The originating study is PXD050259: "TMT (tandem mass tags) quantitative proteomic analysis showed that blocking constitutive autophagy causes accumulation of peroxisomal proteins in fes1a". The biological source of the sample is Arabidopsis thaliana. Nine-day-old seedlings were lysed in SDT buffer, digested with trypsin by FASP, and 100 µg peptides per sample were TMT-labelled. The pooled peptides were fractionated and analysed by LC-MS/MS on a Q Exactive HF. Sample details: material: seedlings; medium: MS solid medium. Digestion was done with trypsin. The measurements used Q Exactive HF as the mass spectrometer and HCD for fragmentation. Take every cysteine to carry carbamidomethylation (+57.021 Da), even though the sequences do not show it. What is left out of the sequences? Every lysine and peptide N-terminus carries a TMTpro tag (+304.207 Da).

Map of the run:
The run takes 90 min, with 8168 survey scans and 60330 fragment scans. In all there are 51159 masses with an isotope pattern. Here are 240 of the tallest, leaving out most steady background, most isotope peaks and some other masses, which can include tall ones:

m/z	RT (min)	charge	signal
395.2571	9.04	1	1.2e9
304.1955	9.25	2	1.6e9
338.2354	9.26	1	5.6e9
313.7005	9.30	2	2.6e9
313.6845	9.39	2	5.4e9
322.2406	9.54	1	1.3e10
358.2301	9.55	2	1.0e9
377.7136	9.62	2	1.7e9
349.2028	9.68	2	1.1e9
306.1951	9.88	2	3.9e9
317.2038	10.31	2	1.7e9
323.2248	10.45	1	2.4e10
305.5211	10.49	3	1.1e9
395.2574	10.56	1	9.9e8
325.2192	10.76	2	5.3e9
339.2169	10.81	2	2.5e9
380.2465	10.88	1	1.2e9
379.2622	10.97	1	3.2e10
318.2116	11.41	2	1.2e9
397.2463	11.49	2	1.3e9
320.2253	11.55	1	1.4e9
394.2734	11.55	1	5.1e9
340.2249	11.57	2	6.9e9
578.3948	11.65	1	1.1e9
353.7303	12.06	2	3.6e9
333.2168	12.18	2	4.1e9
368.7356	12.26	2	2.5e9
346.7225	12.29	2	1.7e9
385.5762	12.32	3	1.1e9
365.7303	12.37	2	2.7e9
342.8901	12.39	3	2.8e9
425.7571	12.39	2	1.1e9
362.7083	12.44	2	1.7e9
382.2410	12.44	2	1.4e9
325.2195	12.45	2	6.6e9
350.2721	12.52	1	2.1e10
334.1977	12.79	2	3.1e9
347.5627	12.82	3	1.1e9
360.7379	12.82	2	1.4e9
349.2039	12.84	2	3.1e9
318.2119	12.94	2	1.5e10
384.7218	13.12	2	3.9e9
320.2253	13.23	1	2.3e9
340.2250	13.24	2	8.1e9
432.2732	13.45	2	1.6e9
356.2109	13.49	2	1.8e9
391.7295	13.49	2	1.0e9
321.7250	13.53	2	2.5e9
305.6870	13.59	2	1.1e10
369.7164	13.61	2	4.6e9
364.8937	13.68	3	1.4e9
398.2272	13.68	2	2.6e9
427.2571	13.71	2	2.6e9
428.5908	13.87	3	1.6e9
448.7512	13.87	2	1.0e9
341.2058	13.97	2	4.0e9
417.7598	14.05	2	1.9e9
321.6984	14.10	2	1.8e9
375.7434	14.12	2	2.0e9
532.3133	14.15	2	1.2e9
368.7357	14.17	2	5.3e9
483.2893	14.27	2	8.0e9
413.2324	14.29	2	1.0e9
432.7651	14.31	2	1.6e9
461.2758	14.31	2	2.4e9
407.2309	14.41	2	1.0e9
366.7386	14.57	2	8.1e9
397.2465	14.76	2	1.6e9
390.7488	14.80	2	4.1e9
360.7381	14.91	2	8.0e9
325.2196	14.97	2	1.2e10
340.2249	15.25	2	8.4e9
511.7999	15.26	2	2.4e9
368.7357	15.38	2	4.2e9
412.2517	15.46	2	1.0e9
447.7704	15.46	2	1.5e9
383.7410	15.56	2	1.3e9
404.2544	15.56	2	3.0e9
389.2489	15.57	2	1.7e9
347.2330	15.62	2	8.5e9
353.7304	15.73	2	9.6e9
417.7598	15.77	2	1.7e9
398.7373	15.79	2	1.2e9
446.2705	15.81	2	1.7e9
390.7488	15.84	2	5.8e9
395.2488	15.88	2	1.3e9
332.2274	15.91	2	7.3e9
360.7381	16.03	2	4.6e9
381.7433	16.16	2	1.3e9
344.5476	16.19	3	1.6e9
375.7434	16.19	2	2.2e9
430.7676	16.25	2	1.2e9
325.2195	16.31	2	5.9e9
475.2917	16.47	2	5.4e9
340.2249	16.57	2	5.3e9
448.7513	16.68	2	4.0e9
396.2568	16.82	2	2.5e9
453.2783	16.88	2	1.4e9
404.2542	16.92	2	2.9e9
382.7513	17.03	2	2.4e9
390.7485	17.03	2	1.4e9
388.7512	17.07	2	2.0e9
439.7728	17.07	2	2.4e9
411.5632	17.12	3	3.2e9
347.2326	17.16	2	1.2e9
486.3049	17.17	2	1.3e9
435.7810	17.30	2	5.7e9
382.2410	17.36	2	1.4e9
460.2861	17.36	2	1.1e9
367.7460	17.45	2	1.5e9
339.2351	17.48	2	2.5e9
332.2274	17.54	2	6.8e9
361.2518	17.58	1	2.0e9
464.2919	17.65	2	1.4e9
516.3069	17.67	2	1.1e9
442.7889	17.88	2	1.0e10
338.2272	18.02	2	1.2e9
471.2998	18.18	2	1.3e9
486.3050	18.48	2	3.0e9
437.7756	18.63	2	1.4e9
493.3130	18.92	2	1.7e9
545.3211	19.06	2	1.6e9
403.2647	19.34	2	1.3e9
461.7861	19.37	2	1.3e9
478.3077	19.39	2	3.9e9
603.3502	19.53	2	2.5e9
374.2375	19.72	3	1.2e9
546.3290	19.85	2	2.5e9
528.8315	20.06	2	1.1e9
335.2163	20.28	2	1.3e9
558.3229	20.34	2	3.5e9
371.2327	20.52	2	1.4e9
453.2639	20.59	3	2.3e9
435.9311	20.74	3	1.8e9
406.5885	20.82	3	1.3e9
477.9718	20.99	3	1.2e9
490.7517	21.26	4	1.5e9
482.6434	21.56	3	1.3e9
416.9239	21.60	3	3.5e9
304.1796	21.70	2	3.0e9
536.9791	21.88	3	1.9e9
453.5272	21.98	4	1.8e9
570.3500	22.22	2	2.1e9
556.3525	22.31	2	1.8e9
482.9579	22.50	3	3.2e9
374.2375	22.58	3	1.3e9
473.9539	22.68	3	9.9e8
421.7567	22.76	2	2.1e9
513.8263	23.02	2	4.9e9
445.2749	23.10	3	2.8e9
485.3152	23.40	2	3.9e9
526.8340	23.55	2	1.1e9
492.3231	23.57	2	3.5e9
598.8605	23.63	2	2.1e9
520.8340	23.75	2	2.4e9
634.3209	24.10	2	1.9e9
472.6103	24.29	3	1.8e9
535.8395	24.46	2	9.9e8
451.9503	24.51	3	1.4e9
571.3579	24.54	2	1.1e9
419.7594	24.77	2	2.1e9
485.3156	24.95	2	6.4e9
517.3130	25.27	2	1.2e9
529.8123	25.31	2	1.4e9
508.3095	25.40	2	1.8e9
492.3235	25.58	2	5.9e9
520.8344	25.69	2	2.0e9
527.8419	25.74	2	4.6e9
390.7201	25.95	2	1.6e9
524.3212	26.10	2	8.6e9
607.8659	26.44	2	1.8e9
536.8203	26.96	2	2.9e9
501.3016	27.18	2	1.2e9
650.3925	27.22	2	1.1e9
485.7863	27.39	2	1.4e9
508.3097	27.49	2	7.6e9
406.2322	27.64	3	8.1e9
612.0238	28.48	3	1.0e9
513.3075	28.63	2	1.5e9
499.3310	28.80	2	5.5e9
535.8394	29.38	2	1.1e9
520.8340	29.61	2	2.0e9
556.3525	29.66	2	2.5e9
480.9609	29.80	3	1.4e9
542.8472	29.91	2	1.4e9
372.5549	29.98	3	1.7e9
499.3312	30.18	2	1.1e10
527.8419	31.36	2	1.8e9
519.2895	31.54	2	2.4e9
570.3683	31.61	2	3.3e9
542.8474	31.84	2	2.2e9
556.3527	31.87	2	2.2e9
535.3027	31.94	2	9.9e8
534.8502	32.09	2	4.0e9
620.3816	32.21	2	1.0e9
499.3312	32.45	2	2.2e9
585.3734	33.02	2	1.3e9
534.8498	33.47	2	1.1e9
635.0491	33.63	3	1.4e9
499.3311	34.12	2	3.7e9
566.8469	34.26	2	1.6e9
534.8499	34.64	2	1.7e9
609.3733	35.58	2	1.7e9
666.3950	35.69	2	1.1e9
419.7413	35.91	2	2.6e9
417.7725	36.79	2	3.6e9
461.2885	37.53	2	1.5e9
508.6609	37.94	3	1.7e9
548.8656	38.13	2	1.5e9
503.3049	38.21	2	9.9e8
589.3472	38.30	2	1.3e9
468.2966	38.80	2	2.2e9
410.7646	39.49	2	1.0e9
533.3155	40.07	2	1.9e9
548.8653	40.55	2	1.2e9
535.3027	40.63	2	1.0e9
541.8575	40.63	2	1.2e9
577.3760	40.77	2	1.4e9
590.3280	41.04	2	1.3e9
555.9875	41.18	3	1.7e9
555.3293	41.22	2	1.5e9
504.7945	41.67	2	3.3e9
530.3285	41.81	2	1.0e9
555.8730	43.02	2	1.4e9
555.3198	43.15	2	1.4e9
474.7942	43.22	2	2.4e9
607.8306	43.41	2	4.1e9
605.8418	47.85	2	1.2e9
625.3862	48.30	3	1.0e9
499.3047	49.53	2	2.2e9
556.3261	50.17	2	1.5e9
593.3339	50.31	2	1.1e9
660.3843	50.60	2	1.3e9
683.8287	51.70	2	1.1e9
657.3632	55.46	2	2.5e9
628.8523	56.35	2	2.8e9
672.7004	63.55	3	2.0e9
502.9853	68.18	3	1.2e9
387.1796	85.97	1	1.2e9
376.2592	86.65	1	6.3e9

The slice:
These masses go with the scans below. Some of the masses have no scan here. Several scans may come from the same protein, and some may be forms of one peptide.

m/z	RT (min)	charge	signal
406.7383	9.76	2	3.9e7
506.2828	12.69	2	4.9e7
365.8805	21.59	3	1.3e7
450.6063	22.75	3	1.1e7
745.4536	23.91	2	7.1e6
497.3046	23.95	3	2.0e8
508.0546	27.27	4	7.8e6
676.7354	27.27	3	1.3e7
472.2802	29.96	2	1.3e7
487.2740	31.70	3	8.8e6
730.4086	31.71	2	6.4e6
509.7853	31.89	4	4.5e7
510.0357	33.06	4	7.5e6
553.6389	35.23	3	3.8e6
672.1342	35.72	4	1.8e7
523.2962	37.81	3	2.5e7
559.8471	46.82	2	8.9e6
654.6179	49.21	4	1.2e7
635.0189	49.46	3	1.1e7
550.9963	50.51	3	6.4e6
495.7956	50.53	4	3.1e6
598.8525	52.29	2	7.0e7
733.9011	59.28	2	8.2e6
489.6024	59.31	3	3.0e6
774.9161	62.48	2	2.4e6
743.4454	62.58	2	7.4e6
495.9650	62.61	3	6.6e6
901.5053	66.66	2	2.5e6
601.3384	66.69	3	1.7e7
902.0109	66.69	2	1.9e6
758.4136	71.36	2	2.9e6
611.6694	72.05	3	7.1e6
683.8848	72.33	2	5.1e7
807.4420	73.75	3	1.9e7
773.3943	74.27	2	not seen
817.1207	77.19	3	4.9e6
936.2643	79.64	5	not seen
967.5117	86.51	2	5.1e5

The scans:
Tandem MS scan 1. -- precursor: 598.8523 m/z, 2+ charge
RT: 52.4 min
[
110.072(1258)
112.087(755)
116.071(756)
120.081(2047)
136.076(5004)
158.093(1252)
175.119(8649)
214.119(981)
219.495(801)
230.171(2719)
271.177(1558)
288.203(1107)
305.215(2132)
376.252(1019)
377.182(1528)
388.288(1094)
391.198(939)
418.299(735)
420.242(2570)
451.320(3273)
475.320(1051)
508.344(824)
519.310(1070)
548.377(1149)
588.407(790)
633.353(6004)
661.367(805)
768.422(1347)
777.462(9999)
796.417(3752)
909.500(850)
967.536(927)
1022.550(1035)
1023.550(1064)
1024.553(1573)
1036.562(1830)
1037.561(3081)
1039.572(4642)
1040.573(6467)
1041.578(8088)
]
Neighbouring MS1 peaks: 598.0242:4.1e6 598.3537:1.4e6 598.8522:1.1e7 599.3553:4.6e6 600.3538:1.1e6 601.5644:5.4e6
Candidates, best first:
  DVNYIIR | firm, 99%
Source protein: Protein translocase subunit SECA1, chloroplastic (SECA1, Q9SYI0)
Peaks accounted for:
| m/z | ion |
|---|---|
| 175.119 | y1 |
| 288.203 | y2 |
| 777.462 | y6 |
| 420.242 | b1 |
| 519.310 | b2 |
| 633.353 | b3 |
| 796.417 | b4 |
| 909.500 | b5 |
| 158.093 | y1-17 |
| 271.177 | y2-17 |
| 661.367 | y5-17 |
| 768.422 | a4 |
| 214.119 | internal VN |
| 377.182 | internal VNY |
| 391.198 | internal NYI |
| 112.087 | R-17 immonium |
| 136.076 | Y immonium |
| 305.215 | intact tag |

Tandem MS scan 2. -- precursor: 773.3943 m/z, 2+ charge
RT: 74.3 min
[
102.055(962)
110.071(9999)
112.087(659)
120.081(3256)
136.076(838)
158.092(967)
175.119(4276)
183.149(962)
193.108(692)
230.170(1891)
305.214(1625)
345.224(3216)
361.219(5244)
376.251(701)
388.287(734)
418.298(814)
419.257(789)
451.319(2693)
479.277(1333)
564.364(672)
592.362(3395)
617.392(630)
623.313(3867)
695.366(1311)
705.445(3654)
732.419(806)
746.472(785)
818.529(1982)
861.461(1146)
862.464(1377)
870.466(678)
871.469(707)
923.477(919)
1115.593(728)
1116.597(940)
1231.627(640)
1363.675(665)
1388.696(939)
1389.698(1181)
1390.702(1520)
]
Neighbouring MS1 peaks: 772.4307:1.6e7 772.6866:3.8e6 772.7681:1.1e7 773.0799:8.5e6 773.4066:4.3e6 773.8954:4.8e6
Candidates, best first:
  NFEIDFDSVR | firm, 99%
Source protein: Cystine lyase CORI3 (CORI3, Q9SUR6)
Peaks accounted for:
| m/z | ion |
|---|---|
| 175.119 | y1 |
| 361.219 | y3 |
| 623.313 | y5 |
| 419.257 | b1 |
| 695.366 | b3 |
| 923.477 | b5 |
| 158.092 | y1-17 |
| 102.055 | E immonium |
| 112.087 | R-17 immonium |
| 120.081 | F immonium |
| 305.214 | intact tag |

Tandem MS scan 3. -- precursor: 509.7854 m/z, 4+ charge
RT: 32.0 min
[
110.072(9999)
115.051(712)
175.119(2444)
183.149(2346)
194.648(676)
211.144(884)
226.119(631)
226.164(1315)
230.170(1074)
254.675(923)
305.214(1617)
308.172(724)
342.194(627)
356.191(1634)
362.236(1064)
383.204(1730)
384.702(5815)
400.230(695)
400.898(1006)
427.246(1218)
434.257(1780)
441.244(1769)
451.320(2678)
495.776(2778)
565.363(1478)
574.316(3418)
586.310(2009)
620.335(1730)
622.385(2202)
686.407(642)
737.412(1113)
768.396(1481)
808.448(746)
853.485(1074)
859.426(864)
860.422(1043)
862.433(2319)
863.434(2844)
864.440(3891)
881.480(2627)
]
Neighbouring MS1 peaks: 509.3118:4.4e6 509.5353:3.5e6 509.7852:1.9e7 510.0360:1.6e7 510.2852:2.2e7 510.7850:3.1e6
Candidates, best first:
  GPDHGIHPLAN(deam)GGGK | good, 90%
Source protein: Oil body-associated protein 1A (OBAP1A, Q9ZVY7)
Peaks accounted for:
| m/z | ion |
|---|---|
| 451.320 | y1 |
| 226.164 | y1(2+) |
| 254.675 | y2(2+) |
| 565.363 | y3 |
| 622.385 | y4 |
| 737.412 | y5 |
| 808.448 | y6 |
| 362.236 | b1 |
| 574.316 | b3 |
| 356.191 | b4(2+) |
| 768.396 | b5 |
| 384.702 | b5(2+) |
| 881.480 | b6 |
| 441.244 | b6(2+) |
| 853.485 | a6 |
| 115.051 | internal GG |
| 183.149 | internal PL-28 |
| 211.144 | internal PL |
| 308.172 | internal HGI |
| 110.072 | H immonium |
| 305.214 | intact tag |

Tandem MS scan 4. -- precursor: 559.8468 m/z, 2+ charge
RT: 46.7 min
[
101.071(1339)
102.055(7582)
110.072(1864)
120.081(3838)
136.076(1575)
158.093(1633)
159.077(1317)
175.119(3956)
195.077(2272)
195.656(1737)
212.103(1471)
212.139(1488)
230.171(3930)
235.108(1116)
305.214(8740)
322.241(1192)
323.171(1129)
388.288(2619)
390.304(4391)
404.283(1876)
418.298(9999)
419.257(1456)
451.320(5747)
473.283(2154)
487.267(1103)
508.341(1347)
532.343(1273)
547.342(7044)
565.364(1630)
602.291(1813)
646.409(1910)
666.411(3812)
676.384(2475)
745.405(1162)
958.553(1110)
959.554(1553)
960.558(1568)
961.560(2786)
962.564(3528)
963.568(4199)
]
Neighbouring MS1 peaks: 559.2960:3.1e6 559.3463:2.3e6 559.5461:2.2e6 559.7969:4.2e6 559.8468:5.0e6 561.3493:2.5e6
Candidates, best first:
  VIEAGAVR | speculative, 30%
  VIEINAR | speculative, 25%
  other | tentative, 45%
The fragments do not clearly separate these candidates.
Fragments explained for the first candidate:
| m/z | ion |
|---|---|
| 175.119 | y1 |
| 473.283 | y5 |
| 404.283 | b1 |
| 646.409 | b3 |
| 158.093 | y1-17 |
| 102.055 | E immonium |
| 305.214 | intact tag |

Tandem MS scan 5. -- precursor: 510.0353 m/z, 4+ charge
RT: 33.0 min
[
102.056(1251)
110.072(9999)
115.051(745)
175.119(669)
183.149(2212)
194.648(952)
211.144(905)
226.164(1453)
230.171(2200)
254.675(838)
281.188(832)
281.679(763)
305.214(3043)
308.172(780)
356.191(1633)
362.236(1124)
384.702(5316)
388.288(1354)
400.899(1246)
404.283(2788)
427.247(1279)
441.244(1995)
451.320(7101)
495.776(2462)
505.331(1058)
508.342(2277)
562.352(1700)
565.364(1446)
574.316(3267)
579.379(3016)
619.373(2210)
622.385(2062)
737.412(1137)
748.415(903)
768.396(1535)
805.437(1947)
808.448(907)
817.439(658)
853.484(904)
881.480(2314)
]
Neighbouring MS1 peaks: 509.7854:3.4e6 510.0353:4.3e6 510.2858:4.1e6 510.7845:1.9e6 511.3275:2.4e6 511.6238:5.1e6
Candidates, best first:
  GPDHGIHPLAN(deam)GGGK via the M+1 peak | good, 90%
Source protein: Oil body-associated protein 1A (OBAP1A, Q9ZVY7)
Peaks accounted for:
| m/z | ion |
|---|---|
| 451.320 | y1 |
| 226.164 | y1(2+) |
| 508.342 | y2 |
| 254.675 | y2(2+) |
| 565.364 | y3 |
| 622.385 | y4 |
| 737.412 | y5 |
| 808.448 | y6 |
| 362.236 | b1 |
| 574.316 | b3 |
| 356.191 | b4(2+) |
| 768.396 | b5 |
| 384.702 | b5(2+) |
| 881.480 | b6 |
| 441.244 | b6(2+) |
| 853.484 | a6 |
| 115.051 | internal GG |
| 183.149 | internal PL-28 |
| 211.144 | internal PL |
| 308.172 | internal HGI |
| 110.072 | H immonium |
| 305.214 | intact tag |

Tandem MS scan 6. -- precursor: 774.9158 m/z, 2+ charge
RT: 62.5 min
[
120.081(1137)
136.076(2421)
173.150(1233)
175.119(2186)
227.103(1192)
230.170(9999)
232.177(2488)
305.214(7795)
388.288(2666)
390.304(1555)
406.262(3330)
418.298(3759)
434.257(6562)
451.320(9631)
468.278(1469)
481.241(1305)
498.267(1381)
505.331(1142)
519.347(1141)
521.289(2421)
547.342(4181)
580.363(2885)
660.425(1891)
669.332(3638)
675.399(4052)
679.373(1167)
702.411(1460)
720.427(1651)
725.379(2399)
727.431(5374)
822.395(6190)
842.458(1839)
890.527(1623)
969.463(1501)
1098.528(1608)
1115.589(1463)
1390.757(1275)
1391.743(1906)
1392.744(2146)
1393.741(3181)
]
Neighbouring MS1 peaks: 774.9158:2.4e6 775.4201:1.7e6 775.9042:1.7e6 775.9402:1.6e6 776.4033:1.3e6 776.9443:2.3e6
Candidates, best first:
  ESWDFEK | firm, 99%
Source protein: Protein translocase subunit SECA1, chloroplastic (SECA1, Q9SYI0)
Peaks accounted for:
| m/z | ion |
|---|---|
| 451.320 | y1 |
| 580.363 | y2 |
| 727.431 | y3 |
| 842.458 | y4 |
| 434.257 | b1 |
| 521.289 | b2 |
| 822.395 | b4 |
| 969.463 | b5 |
| 406.262 | a1 |
| 679.373 | a3 |
| 120.081 | F immonium |
| 305.214 | intact tag |

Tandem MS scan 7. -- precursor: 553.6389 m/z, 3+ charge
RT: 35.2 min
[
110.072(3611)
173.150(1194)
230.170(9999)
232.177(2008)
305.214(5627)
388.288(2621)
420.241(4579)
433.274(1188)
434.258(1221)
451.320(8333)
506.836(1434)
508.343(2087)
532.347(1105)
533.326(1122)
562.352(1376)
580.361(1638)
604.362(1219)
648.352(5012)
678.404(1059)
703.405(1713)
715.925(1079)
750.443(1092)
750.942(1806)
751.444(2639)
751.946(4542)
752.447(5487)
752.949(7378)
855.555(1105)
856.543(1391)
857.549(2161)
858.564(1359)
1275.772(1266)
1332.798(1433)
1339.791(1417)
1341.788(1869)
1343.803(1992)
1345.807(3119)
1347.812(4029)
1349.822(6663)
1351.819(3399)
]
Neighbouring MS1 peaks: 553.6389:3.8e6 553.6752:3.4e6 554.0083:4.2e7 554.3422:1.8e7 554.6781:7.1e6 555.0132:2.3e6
Candidates, best first:
  GAVNGMSTEGK | fair, 65%
  QNRGFEDGK | speculative, 5%
  other | speculative, 30%
The fragments do not clearly separate these candidates.
Source protein: Non-lysosomal glucosylceramidase (C24_LOCUS17486, A0A5S9XRL0), if the peptide is right
Fragments explained for the first candidate:
| m/z | ion |
|---|---|
| 451.320 | y1 |
| 508.343 | y2 |
| 433.274 | b2 |
| 532.347 | b3 |
| 703.405 | b5 |
| 305.214 | intact tag |

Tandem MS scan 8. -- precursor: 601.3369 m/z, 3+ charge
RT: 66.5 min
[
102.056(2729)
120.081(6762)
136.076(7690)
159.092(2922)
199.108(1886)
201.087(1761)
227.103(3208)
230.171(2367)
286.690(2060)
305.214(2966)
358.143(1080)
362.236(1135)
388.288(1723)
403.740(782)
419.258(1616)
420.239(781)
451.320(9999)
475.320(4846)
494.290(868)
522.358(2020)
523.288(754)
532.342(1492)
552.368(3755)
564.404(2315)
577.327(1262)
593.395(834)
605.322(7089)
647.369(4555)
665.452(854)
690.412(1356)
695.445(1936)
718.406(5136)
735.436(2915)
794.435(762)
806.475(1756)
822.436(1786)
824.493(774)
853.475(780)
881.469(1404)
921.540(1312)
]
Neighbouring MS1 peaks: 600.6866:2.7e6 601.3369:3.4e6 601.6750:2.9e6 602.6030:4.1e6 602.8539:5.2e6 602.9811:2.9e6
Candidates, best first:
  DGQLYPEMIK | firm, 99%
Source protein: Oil body-associated protein 1A (OBAP1A, Q9ZVY7)
Peaks accounted for:
| m/z | ion |
|---|---|
| 451.320 | y1 |
| 564.404 | y2 |
| 695.445 | y3 |
| 824.493 | y4 |
| 921.540 | y5 |
| 420.239 | b1 |
| 605.322 | b3 |
| 718.406 | b4 |
| 881.469 | b5 |
| 806.475 | y4-18 |
| 403.740 | y4-18(2+) |
| 577.327 | a3 |
| 690.412 | a4 |
| 853.475 | a5 |
| 199.108 | internal PE-28 |
| 227.103 | internal PE |
| 358.143 | internal PEM |
| 102.056 | E immonium |
| 136.076 | Y immonium |
| 305.214 | intact tag |

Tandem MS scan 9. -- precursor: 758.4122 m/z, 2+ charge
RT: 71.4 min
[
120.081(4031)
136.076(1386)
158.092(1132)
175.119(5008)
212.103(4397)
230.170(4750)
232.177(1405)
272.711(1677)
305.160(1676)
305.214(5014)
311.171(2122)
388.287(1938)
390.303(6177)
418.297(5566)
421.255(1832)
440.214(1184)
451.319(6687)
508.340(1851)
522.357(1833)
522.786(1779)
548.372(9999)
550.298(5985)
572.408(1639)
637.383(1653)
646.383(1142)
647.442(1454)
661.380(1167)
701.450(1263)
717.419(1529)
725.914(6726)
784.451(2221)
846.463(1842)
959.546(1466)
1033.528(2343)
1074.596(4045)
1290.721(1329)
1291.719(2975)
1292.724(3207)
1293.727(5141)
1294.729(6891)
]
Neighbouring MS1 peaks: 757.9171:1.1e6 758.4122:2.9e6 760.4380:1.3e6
Candidates, best first:
  IM(ox)VVSDEVFR via the M+1 peak | fair, 65%
  other | speculative, 35%
Source protein: Cystine lyase CORI3 (CORI3, Q9SUR6), if the peptide is right
Peaks accounted for:
| m/z | ion |
|---|---|
| 175.119 | y1 |
| 421.255 | y3 |
| 550.298 | y4 |
| 418.297 | b1 |
| 158.092 | y1-17 |
| 305.160 | y2-17 |
| 1033.528 | y9-64 |
| 646.383 | b3-18 |
| 390.303 | a1 |
| 725.914 | prec-64(2+) |
| 120.081 | F immonium |
| 305.214 | intact tag |

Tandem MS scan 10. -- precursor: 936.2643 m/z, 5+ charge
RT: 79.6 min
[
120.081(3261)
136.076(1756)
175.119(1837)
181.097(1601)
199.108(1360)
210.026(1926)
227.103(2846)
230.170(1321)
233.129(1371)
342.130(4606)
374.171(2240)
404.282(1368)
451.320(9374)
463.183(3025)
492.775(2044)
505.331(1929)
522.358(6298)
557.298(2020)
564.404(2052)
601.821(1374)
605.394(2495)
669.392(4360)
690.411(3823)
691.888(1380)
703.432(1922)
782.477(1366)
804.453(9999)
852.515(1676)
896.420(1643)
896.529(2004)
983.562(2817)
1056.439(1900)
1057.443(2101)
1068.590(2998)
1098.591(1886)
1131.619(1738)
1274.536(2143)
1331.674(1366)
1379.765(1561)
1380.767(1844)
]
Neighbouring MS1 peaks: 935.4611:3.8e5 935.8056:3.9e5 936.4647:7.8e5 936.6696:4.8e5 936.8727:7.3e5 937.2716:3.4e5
Candidates, best first:
  SLGQNPTEAELQDM(ox)INEVDADGNGTIDFPEFLNLM(ox)AK | good, 90%
Source protein: Calmodulin-1 (CAM1, P0DH95)
Peaks accounted for:
| m/z | ion |
|---|---|
| 451.320 | y1 |
| 522.358 | y2 |
| 669.392 | y3 |
| 782.477 | y4 |
| 691.888 | y9(2+) |
| 505.331 | b2 |
| 690.411 | b4 |
| 804.453 | b5 |
| 1331.674 | b10 |
| 605.394 | y3-64 |
| 181.097 | internal PT-18 |
| 199.108 | internal PT |
| 227.103 | internal PE |
| 374.171 | internal FPE |
| 120.081 | F immonium |

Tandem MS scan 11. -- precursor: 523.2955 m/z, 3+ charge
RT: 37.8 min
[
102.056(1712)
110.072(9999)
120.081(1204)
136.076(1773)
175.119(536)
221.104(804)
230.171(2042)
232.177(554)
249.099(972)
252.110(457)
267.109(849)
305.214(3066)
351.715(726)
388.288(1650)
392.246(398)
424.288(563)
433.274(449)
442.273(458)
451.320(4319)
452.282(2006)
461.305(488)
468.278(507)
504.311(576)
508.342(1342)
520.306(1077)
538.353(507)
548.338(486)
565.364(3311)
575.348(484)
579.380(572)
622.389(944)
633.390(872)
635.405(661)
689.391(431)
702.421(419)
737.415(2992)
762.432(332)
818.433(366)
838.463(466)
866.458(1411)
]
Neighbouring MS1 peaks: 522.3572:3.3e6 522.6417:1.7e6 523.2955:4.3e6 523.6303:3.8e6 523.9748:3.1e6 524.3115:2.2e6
Candidates, best first:
  FAVDEHNK | firm, 99%
Source protein: Cysteine proteinase inhibitor 6 (CYS6, Q8H0X6) (or a close relative)
Peaks accounted for:
| m/z | ion |
|---|---|
| 451.320 | y1 |
| 565.364 | y2 |
| 702.421 | y3 |
| 351.715 | y3(2+) |
| 452.282 | b1 |
| 622.389 | b3 |
| 737.415 | b4 |
| 866.458 | b5 |
| 548.338 | y2-17 |
| 424.288 | a1 |
| 838.463 | a5 |
| 249.099 | internal EH-18 |
| 252.110 | internal HN |
| 267.109 | internal EH |
| 102.056 | E immonium |
| 110.072 | H immonium |
| 120.081 | F immonium |
| 305.214 | intact tag |
Probable co-eluting peptide: QAANEIPSK, 3+, precursor 522.64. Ions: b2 504.311, y2 538.353, b3 575.348, y3 635.405, b4 689.391, b5 818.433

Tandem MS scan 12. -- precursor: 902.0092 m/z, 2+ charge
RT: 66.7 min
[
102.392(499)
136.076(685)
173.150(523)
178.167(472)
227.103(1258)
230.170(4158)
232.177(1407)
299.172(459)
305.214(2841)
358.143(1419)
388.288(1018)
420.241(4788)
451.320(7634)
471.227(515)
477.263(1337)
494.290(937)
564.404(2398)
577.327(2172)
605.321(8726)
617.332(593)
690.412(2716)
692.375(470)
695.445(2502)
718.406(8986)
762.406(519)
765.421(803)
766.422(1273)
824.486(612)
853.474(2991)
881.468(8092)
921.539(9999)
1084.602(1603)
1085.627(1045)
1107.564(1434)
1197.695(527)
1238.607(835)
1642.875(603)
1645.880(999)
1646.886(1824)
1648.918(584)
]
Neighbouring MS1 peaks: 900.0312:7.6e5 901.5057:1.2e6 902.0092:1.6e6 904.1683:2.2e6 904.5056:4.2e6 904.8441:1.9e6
Candidates, best first:
  DGQLYPEMIK via the M+1 peak | firm, 99%
Source protein: Oil body-associated protein 1A (OBAP1A, Q9ZVY7)
Peaks accounted for:
| m/z | ion |
|---|---|
| 451.320 | y1 |
| 564.404 | y2 |
| 695.445 | y3 |
| 824.486 | y4 |
| 921.539 | y5 |
| 1084.602 | y6 |
| 1197.695 | y7 |
| 420.241 | b1 |
| 477.263 | b2 |
| 605.321 | b3 |
| 718.406 | b4 |
| 881.468 | b5 |
| 1107.564 | b7 |
| 1238.607 | b8 |
| 577.327 | a3 |
| 690.412 | a4 |
| 853.474 | a5 |
| 227.103 | internal PE |
| 299.172 | internal GQL |
| 358.143 | internal PEM |
| 471.227 | internal PEMI |
| 136.076 | Y immonium |
| 305.214 | intact tag |

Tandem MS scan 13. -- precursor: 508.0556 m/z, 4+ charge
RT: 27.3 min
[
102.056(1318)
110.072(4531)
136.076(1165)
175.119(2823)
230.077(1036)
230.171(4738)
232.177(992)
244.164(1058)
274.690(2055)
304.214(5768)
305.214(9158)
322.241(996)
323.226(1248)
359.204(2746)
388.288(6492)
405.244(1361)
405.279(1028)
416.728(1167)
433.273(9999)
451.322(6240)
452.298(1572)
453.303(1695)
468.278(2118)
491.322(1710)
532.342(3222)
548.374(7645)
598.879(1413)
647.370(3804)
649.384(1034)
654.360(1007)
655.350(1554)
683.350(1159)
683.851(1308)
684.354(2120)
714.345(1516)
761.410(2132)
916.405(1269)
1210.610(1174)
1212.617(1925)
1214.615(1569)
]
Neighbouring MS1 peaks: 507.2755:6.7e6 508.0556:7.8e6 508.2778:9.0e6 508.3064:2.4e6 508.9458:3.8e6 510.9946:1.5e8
Candidates, best first:
  QVDNASEKPK via the M+1 peak | firm, 99%
Source protein: Protein translocase subunit SECA1, chloroplastic (SECA1, Q9SYI0)
Peaks accounted for:
| m/z | ion |
|---|---|
| 451.322 | y1 |
| 548.374 | y2 |
| 274.690 | y2(2+) |
| 598.879 | y5(2+) |
| 433.273 | b1 |
| 532.342 | b2 |
| 647.370 | b3 |
| 761.410 | b4 |
| 405.279 | a1 |
| 649.384 | internal SEK |
| 102.056 | E immonium |
| 305.214 | intact tag |

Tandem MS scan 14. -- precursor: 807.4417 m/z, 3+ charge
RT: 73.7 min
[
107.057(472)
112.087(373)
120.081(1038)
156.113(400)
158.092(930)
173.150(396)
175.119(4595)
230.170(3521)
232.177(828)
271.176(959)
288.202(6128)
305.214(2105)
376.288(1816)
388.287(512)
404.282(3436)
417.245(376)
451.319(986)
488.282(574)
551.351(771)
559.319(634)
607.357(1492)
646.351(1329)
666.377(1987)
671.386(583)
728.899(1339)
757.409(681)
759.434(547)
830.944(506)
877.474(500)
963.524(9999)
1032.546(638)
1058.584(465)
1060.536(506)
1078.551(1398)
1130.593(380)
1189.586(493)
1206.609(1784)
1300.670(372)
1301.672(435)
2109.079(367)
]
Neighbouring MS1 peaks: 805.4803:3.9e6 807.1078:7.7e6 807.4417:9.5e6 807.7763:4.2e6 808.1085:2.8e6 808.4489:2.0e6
Candidates, best first:
  VFDKDQN(deam)GFISAAELR via the M+1 peak | good, 90%
Source protein: Calmodulin-1 (CAM1, P0DH95) (or a close relative)
Peaks accounted for:
| m/z | ion |
|---|---|
| 175.119 | y1 |
| 288.202 | y2 |
| 417.245 | y3 |
| 488.282 | y4 |
| 559.319 | y5 |
| 646.351 | y6 |
| 759.434 | y7 |
| 963.524 | y9 |
| 1078.551 | y10 |
| 1206.609 | y11 |
| 877.474 | y13(2+) |
| 404.282 | b1 |
| 551.351 | b2 |
| 666.377 | b3 |
| 607.357 | b5(2+) |
| 671.386 | b6(2+) |
| 728.899 | b7(2+) |
| 757.409 | b8(2+) |
| 830.944 | b9(2+) |
| 158.092 | y1-17 |
| 271.176 | y2-17 |
| 1060.536 | y10-18 |
| 1189.586 | y11-17 |
| 376.288 | a1 |
| 112.087 | R-17 immonium |
| 120.081 | F immonium |
| 305.214 | intact tag |

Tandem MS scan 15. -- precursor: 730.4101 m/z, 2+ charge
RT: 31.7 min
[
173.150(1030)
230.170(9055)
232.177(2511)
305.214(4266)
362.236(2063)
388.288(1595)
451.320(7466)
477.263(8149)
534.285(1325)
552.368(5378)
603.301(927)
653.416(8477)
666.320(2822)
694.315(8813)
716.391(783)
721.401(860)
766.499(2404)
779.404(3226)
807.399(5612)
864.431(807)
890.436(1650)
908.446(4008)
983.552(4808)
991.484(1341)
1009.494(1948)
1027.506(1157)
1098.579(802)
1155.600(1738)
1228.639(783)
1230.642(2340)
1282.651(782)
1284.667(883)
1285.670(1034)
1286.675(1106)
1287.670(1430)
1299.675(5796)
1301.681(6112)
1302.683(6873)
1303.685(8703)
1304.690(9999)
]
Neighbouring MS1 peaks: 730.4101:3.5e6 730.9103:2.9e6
Candidates, best first:
  GDGCITTK | firm, 99%
Source protein: Calmodulin-1 (CAM1, P0DH95) (or a close relative)
Peaks accounted for:
| m/z | ion |
|---|---|
| 451.320 | y1 |
| 552.368 | y2 |
| 653.416 | y3 |
| 766.499 | y4 |
| 983.552 | y6 |
| 1098.579 | y7 |
| 362.236 | b1 |
| 477.263 | b2 |
| 534.285 | b3 |
| 694.315 | b4 |
| 807.399 | b5 |
| 908.446 | b6 |
| 1009.494 | b7 |
| 890.436 | b6-18 |
| 991.484 | b7-18 |
| 666.320 | a4 |
| 779.404 | a5 |
| 721.401 | prec-18(2+) |
| 305.214 | intact tag |

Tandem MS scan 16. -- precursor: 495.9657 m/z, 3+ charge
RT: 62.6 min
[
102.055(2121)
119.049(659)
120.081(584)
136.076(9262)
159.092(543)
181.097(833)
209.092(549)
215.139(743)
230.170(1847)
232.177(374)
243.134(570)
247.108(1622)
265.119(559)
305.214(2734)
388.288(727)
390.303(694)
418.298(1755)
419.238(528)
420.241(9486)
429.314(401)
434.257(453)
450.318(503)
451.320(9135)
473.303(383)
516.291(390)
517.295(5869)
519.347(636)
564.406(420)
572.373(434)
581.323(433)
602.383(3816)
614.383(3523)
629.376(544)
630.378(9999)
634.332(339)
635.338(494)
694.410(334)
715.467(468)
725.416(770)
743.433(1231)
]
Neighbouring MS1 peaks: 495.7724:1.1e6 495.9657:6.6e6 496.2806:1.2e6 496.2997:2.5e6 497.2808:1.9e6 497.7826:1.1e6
Candidates, best first:
  DPLIEYK | firm, 99%
Source protein: Protein translocase subunit SECA1, chloroplastic (SECA1, Q9SYI0)
Peaks accounted for:
| m/z | ion |
|---|---|
| 451.320 | y1 |
| 614.383 | y2 |
| 743.433 | y3 |
| 420.241 | b1 |
| 517.295 | b2 |
| 630.378 | b3 |
| 725.416 | y3-18 |
| 602.383 | a3 |
| 215.139 | internal IE-28 |
| 243.134 | internal IE |
| 102.055 | E immonium |
| 136.076 | Y immonium |
| 305.214 | intact tag |

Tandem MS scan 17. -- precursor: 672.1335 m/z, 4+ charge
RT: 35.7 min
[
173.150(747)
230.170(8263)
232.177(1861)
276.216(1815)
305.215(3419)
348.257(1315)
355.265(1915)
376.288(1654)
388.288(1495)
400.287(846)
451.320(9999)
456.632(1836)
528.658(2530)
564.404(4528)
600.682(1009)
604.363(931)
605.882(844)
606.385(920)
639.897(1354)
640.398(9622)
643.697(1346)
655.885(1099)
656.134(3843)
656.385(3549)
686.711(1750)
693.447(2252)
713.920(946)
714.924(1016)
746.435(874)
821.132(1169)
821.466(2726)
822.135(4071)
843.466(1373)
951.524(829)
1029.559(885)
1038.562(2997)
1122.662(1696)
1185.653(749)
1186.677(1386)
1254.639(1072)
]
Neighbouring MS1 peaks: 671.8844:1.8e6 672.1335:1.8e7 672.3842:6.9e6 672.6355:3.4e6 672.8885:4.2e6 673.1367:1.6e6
Candidates, best first:
  KM(ox)KDTDSEEELK | firm, 99%
Source protein: Calmodulin-1 (CAM1, P0DH95) (or a close relative)
Peaks accounted for:
| m/z | ion |
|---|---|
| 451.320 | y1 |
| 564.404 | y2 |
| 693.447 | y3 |
| 951.524 | y5 |
| 1038.562 | y6 |
| 1254.639 | y8 |
| 656.134 | prec-64(4+) |
| 305.215 | intact tag |
| 656.385 | prec-64(4+)+i |

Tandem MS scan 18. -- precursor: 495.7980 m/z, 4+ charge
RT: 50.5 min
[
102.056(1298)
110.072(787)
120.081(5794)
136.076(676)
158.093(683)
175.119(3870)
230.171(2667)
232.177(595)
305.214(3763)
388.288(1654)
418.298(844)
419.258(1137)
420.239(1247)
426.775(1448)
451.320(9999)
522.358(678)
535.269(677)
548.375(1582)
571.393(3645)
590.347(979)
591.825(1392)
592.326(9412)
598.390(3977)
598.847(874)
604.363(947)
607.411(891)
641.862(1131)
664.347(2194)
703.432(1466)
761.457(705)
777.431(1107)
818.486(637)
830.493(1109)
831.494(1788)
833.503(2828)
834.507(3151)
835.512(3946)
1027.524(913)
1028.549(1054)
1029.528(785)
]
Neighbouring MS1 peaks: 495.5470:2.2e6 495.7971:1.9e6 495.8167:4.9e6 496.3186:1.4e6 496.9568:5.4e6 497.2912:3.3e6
Candidates, best first:
  KDESDVVFK via the M+1 peak | firm, 99%
Source protein: Protein translocase subunit SECA1, chloroplastic (SECA1, Q9SYI0)
Peaks accounted for:
| m/z | ion |
|---|---|
| 451.320 | y1 |
| 598.390 | y2 |
| 426.775 | b2(2+) |
| 592.326 | b5(2+) |
| 641.862 | b6(2+) |
| 835.512 | b2-17 |
| 102.056 | E immonium |
| 120.081 | F immonium |
| 305.214 | intact tag |

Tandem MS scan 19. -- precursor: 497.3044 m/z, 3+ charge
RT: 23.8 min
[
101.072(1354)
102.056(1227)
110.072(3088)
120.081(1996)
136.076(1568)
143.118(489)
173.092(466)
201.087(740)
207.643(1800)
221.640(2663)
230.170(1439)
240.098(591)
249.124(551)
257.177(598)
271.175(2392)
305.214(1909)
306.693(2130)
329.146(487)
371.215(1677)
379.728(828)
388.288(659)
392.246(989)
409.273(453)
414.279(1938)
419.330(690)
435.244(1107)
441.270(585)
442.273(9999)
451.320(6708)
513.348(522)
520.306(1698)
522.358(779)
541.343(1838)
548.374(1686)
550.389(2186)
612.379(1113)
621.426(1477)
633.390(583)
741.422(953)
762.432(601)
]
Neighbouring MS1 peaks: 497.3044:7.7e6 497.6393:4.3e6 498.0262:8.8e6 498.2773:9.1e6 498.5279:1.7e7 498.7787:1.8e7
Candidates, best first:
  HVAEQAVK | firm, 99%
Source protein: Cysteine proteinase inhibitor 6 (CYS6, Q8H0X6)
Peaks accounted for:
| m/z | ion |
|---|---|
| 451.320 | y1 |
| 550.389 | y2 |
| 621.426 | y3 |
| 442.273 | b1 |
| 221.640 | b1(2+) |
| 541.343 | b2 |
| 271.175 | b2(2+) |
| 612.379 | b3 |
| 306.693 | b3(2+) |
| 741.422 | b4 |
| 371.215 | b4(2+) |
| 435.244 | b5(2+) |
| 414.279 | a1 |
| 513.348 | a2 |
| 173.092 | internal AE-28 |
| 201.087 | internal AE |
| 329.146 | internal AEQ |
| 101.072 | Q immonium |
| 102.056 | E immonium |
| 110.072 | H immonium |
| 305.214 | intact tag |

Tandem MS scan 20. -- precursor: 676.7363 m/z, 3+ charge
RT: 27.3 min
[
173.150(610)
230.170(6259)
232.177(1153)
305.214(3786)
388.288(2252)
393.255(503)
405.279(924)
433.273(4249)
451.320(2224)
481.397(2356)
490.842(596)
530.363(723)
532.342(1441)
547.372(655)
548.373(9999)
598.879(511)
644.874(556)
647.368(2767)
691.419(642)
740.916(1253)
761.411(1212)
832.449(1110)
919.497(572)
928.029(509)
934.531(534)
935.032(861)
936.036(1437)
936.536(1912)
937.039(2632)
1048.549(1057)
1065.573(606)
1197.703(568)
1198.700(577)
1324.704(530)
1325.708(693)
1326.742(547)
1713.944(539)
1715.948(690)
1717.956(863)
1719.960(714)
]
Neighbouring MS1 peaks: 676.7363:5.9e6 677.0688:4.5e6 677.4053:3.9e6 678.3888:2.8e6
Candidates, best first:
  QVDNASEKPK | firm, 99%
Source protein: Protein translocase subunit SECA1, chloroplastic (SECA1, Q9SYI0)
Peaks accounted for:
| m/z | ion |
|---|---|
| 451.320 | y1 |
| 548.373 | y2 |
| 490.842 | y3(2+) |
| 598.879 | y5(2+) |
| 691.419 | y7(2+) |
| 433.273 | b1 |
| 532.342 | b2 |
| 647.368 | b3 |
| 761.411 | b4 |
| 832.449 | b5 |
| 740.916 | b8(2+) |
| 530.363 | y2-18 |
| 405.279 | a1 |
| 305.214 | intact tag |

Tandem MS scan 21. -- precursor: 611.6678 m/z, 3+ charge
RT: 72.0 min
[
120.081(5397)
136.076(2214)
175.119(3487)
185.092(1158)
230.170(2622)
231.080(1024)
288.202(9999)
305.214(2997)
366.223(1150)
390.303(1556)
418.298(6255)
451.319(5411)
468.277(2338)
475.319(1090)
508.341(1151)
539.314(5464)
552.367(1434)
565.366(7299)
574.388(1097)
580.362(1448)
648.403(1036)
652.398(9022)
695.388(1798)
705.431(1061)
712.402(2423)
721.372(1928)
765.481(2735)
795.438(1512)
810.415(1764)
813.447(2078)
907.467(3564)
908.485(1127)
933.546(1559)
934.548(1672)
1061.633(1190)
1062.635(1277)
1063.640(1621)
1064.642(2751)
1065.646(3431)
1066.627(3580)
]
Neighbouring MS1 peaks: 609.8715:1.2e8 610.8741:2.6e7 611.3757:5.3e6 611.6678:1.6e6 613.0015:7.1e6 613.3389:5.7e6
Candidates, best first:
  LFM(ox)TLPDDEK | firm, 99%
Source protein: Oil body-associated protein 1A (OBAP1A, Q9ZVY7)
Peaks accounted for:
| m/z | ion |
|---|---|
| 451.319 | y1 |
| 580.362 | y2 |
| 695.388 | y3 |
| 810.415 | y4 |
| 907.467 | y5 |
| 418.298 | b1 |
| 565.366 | b2 |
| 712.402 | b3 |
| 813.447 | b4 |
| 648.403 | b3-64 |
| 795.438 | b4-18 |
| 390.303 | a1 |
| 120.081 | F immonium |
| 305.214 | intact tag |

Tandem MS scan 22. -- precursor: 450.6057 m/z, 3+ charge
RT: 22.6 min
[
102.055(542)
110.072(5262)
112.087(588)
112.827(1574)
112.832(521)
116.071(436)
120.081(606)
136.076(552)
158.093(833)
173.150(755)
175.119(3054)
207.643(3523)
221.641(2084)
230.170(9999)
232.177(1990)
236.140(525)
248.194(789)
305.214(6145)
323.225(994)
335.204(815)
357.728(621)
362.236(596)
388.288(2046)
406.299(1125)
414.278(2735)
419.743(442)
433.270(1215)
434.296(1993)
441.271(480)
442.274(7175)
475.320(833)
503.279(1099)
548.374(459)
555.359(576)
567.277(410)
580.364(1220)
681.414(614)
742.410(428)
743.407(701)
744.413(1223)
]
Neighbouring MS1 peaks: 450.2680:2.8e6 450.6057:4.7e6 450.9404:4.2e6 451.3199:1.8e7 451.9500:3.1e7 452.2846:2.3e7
Candidates, best first:
  HINRGRHR | speculative, 25%
  other | fair, 75%
Source protein: Growth-regulating factor 1 (GRF1, O81001) (or a close relative), if the peptide is right
Peaks accounted for:
| m/z | ion |
|---|---|
| 175.119 | y1 |
| 442.274 | b1 |
| 221.641 | b1(2+) |
| 555.359 | b2 |
| 335.204 | b3(2+) |
| 158.093 | y1-17 |
| 414.278 | a1 |
| 110.072 | H immonium |
| 112.087 | R-17 immonium |
| 305.214 | intact tag |

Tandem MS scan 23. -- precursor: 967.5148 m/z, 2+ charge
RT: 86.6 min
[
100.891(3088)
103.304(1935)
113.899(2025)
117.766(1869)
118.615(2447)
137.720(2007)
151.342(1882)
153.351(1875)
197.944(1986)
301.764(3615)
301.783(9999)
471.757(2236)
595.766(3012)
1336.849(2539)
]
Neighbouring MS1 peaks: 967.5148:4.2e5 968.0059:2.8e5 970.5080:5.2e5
Candidates, best first: unassigned

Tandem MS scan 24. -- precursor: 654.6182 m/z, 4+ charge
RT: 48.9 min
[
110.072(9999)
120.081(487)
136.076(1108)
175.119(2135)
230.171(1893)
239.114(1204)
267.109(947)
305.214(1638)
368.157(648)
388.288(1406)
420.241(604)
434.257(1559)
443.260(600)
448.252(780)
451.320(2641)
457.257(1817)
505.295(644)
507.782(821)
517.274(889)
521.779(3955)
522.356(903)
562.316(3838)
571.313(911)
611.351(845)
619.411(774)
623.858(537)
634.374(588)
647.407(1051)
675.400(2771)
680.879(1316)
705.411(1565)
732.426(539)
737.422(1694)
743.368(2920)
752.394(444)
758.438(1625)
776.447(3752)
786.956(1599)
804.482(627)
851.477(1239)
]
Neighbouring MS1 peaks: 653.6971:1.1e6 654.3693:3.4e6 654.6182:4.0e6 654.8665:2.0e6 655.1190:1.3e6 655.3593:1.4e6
Candidates, best first:
  EAGITHEVLNAKPENVER via the M+1 peak | firm, 99%
Source protein: Protein translocase subunit SECA1, chloroplastic (SECA1, Q9SYI0)
Peaks accounted for:
| m/z | ion |
|---|---|
| 175.119 | y1 |
| 517.274 | y4 |
| 743.368 | y6 |
| 623.858 | y8(2+) |
| 680.879 | y9(2+) |
| 737.422 | y10(2+) |
| 786.956 | y11(2+) |
| 851.477 | y12(2+) |
| 434.257 | b1 |
| 505.295 | b2 |
| 562.316 | b3 |
| 675.400 | b4 |
| 776.447 | b5 |
| 457.257 | b6(2+) |
| 521.779 | b7(2+) |
| 571.313 | b8(2+) |
| 758.438 | b5-18 |
| 448.252 | b6-18(2+) |
| 647.407 | a4 |
| 239.114 | internal TH |
| 267.109 | internal HE |
| 368.157 | internal THE |
| 110.072 | H immonium |
| 305.214 | intact tag |

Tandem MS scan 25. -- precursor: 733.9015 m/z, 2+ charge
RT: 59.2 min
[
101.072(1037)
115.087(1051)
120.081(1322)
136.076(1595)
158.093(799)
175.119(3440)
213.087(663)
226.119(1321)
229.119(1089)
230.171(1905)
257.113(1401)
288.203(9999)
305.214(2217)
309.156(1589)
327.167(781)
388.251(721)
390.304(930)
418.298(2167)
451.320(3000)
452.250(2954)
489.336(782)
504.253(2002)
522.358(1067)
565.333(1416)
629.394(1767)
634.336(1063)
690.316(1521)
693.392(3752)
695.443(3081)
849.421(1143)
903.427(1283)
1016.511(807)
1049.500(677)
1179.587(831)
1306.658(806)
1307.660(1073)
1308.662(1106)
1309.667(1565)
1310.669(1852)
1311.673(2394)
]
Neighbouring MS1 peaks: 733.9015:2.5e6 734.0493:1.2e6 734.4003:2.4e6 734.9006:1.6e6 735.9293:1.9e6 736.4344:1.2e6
Candidates, best first:
  LAEGFNGADLR | firm, 99%
Source protein: 26S proteasome regulatory subunit 10B homolog A (RPT4A, Q9SEI3)
Peaks accounted for:
| m/z | ion |
|---|---|
| 175.119 | y1 |
| 288.203 | y2 |
| 849.421 | y8 |
| 1049.500 | y10 |
| 418.298 | b1 |
| 489.336 | b2 |
| 1179.587 | b9 |
| 158.093 | y1-17 |
| 390.304 | a1 |
| 120.081 | F immonium |
| 305.214 | intact tag |

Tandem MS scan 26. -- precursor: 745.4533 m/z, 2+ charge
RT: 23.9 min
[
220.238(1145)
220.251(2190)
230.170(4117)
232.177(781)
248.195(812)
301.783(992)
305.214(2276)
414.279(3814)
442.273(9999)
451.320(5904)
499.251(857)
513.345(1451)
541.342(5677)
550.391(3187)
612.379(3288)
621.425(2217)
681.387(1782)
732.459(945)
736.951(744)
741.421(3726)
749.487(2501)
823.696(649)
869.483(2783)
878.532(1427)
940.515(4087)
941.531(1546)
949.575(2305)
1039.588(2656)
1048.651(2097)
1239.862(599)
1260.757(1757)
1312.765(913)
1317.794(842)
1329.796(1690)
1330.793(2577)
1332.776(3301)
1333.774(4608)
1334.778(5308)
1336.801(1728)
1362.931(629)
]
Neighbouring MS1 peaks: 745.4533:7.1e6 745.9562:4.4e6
Same neutral mass as scan 19, in a different charge state and at about the same time. Shared peaks include scan 19's b1, b2, b3, b4, y1, y2 and y3.
Candidates, best first:
  HVAEQAVK | firm, 99%
Source protein: Cysteine proteinase inhibitor 6 (CYS6, Q8H0X6)
Peaks accounted for:
| m/z | ion |
|---|---|
| 451.320 | y1 |
| 550.391 | y2 |
| 621.425 | y3 |
| 749.487 | y4 |
| 878.532 | y5 |
| 949.575 | y6 |
| 442.273 | b1 |
| 541.342 | b2 |
| 612.379 | b3 |
| 741.421 | b4 |
| 869.483 | b5 |
| 940.515 | b6 |
| 1039.588 | b7 |
| 732.459 | y4-17 |
| 414.279 | a1 |
| 513.345 | a2 |
| 736.951 | prec-17(2+) |
| 305.214 | intact tag |

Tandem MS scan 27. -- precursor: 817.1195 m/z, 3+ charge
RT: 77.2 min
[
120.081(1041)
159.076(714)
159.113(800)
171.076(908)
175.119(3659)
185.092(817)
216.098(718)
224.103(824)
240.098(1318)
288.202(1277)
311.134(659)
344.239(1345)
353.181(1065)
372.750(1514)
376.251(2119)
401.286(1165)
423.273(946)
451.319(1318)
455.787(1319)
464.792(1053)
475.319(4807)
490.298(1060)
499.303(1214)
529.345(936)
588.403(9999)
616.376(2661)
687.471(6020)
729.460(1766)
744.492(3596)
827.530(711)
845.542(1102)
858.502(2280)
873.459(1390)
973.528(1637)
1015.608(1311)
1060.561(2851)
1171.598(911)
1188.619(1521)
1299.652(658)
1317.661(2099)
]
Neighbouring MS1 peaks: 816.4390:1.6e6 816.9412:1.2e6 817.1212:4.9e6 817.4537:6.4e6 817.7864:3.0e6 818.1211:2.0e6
Candidates, best first:
  AVLVGTTSVEQSDELSQLLR | firm, 99%
Source protein: Protein translocase subunit SECA1, chloroplastic (SECA1, Q9SYI0)
Peaks accounted for:
| m/z | ion |
|---|---|
| 175.119 | y1 |
| 288.202 | y2 |
| 401.286 | y3 |
| 529.345 | y4 |
| 616.376 | y5 |
| 729.460 | y6 |
| 858.502 | y7 |
| 973.528 | y8 |
| 1060.561 | y9 |
| 1188.619 | y10 |
| 1317.661 | y11 |
| 376.251 | b1 |
| 475.319 | b2 |
| 588.403 | b3 |
| 687.471 | b4 |
| 744.492 | b5 |
| 845.542 | b6 |
| 1171.598 | y10-17 |
| 1299.652 | y11-18 |
| 827.530 | b6-18 |
| 1015.608 | b8-18 |
| 159.076 | internal GT |
| 216.098 | internal QS |

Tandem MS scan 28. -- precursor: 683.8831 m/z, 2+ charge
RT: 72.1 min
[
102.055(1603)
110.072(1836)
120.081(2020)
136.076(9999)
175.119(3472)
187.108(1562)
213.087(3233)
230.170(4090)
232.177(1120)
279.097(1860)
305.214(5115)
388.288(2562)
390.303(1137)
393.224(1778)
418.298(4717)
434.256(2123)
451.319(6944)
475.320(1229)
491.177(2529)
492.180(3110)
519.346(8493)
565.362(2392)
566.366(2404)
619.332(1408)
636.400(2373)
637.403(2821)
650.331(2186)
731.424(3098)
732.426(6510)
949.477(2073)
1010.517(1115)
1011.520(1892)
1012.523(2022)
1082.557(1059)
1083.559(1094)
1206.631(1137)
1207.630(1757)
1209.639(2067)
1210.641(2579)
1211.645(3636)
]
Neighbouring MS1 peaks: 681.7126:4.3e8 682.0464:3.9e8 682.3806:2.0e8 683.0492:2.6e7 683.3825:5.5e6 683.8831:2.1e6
Candidates, best first:
  ENALLEFAR | fair, 75%
  other | speculative, 25%
Source protein: Cysteine proteinase inhibitor 6 (CYS6, Q8H0X6), if the peptide is right
Peaks accounted for:
| m/z | ion |
|---|---|
| 175.119 | y1 |
| 393.224 | y3 |
| 434.256 | b1 |
| 619.332 | b3 |
| 732.426 | b4 |
| 102.055 | E immonium |
| 120.081 | F immonium |
| 305.214 | intact tag |

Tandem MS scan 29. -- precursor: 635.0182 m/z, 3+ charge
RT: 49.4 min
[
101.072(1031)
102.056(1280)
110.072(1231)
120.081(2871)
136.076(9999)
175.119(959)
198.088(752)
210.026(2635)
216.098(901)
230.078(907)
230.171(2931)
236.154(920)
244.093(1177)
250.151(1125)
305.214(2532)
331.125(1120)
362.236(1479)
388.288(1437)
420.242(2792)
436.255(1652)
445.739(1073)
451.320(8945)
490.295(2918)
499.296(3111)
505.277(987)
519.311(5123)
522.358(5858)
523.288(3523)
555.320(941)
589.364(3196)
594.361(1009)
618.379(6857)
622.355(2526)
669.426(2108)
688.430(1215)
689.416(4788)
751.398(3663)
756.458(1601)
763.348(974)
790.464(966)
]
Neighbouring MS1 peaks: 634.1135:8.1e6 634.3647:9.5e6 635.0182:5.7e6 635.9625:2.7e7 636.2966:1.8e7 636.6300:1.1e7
Candidates, best first:
  DVVATNDQSFAK | firm, 99%
Source protein: Non-lysosomal glucosylceramidase (C24_LOCUS17486, A0A5S9XRL0)
Peaks accounted for:
| m/z | ion |
|---|---|
| 451.320 | y1 |
| 522.358 | y2 |
| 669.426 | y3 |
| 756.458 | y4 |
| 420.242 | b1 |
| 519.311 | b2 |
| 618.379 | b3 |
| 689.416 | b4 |
| 790.464 | b5 |
| 198.088 | internal TN-18 |
| 216.098 | internal TN |
| 230.078 | internal ND |
| 244.093 | internal DQ |
| 331.125 | internal TND |
| 101.072 | Q immonium |
| 120.081 | F immonium |
| 305.214 | intact tag |

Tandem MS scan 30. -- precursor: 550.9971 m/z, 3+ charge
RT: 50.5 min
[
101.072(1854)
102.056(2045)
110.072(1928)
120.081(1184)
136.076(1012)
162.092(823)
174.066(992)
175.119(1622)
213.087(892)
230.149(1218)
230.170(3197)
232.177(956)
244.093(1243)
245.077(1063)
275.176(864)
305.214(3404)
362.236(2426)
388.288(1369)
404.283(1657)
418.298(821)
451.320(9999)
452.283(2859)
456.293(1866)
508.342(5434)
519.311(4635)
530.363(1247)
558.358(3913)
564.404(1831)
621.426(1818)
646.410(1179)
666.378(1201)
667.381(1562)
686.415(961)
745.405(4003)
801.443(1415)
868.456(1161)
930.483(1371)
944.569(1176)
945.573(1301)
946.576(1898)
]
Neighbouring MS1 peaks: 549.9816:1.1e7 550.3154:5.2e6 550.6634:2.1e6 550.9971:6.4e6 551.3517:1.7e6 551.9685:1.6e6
Candidates, best first:
  GPVQDEVIGK via the M+1 peak | firm, 99%
Source protein: Protein translocase subunit SECA1, chloroplastic (SECA1, Q9SYI0)
Peaks accounted for:
| m/z | ion |
|---|---|
| 451.320 | y1 |
| 508.342 | y2 |
| 621.426 | y3 |
| 362.236 | b1 |
| 558.358 | b3 |
| 686.415 | b4 |
| 801.443 | b5 |
| 930.483 | b6 |
| 530.363 | a3 |
| 101.072 | Q immonium |
| 102.056 | E immonium |
| 305.214 | intact tag |

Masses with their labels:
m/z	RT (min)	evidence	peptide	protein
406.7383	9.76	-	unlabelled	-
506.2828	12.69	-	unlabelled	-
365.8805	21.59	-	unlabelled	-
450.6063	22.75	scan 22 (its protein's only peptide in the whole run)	HINRGRHR (only a guess)	GRF1 (or a close relative), if the peptide is right (rests on one peptide)
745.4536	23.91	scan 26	HVAEQAVK	CYS6
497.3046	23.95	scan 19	HVAEQAVK	CYS6
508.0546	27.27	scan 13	QVDNASEKPK via the M+1 peak	SECA1
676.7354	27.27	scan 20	QVDNASEKPK	SECA1
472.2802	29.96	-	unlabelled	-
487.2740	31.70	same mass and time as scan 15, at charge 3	GDGCITTK	CAM1 (or a close relative)
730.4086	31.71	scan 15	GDGCITTK	CAM1 (or a close relative)
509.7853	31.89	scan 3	GPDHGIHPLAN(deam)GGGK	OBAP1A
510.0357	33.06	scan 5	GPDHGIHPLAN(deam)GGGK via the M+1 peak	OBAP1A
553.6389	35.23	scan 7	GAVNGMSTEGK (uncertain)	Non-lysosomal glucosylceramidase (A0A5S9XRL0), if the peptide is right
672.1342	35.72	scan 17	KM(ox)KDTDSEEELK	CAM1 (or a close relative)
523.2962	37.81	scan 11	FAVDEHNK	CYS6 (or a close relative)
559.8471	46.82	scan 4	VIEAGAVR (only a guess)	-
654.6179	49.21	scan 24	EAGITHEVLNAKPENVER via the M+1 peak	SECA1
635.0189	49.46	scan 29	DVVATNDQSFAK	Non-lysosomal glucosylceramidase (A0A5S9XRL0)
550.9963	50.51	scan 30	GPVQDEVIGK via the M+1 peak	SECA1
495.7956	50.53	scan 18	KDESDVVFK via the M+1 peak	SECA1
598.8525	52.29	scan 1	DVNYIIR	SECA1
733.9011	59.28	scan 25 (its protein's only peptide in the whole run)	LAEGFNGADLR	RPT4A (rests on one peptide)
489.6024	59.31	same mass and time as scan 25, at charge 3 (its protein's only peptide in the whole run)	LAEGFNGADLR	RPT4A (rests on one peptide)
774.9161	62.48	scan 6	ESWDFEK	SECA1
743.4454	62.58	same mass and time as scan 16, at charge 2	DPLIEYK	SECA1
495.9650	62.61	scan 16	DPLIEYK	SECA1
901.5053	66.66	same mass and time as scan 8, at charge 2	DGQLYPEMIK	OBAP1A
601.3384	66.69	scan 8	DGQLYPEMIK	OBAP1A
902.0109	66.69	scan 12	DGQLYPEMIK via the M+1 peak	OBAP1A
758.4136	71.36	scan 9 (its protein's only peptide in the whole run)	IM(ox)VVSDEVFR via the M+1 peak (uncertain)	CORI3, if the peptide is right (rests on one peptide)
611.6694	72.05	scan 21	LFM(ox)TLPDDEK	OBAP1A
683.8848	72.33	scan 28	ENALLEFAR (uncertain)	CYS6, if the peptide is right
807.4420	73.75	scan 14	VFDKDQN(deam)GFISAAELR via the M+1 peak	CAM1 (or a close relative)
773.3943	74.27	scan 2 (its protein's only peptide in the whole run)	NFEIDFDSVR	CORI3 (rests on one peptide)
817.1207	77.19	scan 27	AVLVGTTSVEQSDELSQLLR	SECA1
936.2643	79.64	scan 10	SLGQNPTEAELQDM(ox)INEVDADGNGTIDFPEFLNLM(ox)AK	CAM1
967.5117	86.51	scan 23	unlabelled	-

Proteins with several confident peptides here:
- Scans 1, 6, 13, 16, 18, 20, 24, 27 and 30: 8 peptides of Protein translocase subunit SECA1, chloroplastic (SECA1, Q9SYI0). These scans cover residues 378-384, 476-484, 506-543, 663-672, 845-851, 947-953 and 999-1008 of its 1022 residues.
- Scans 3, 5, 8, 12 and 21: 3 peptides of Oil body-associated protein 1A (OBAP1A, Q9ZVY7). These scans cover residues 100-109, 174-183 and 205-219 of its 241 residues.
- Scans 10, 14, 15 and 17: 4 peptides of Calmodulin-1 (CAM1, P0DH95). These scans cover residues 24-31, 39-87 and 92-107 of its 149 residues. 3 of the peptides could also come from a close relative.
- Scans 11, 19 and 26: 2 peptides of Cysteine proteinase inhibitor 6 (CYS6, Q8H0X6). These scans cover residues 58-65 and 159-166 of its 234 residues. 1 of the peptides could also come from a close relative. Scan 28 may belong here too.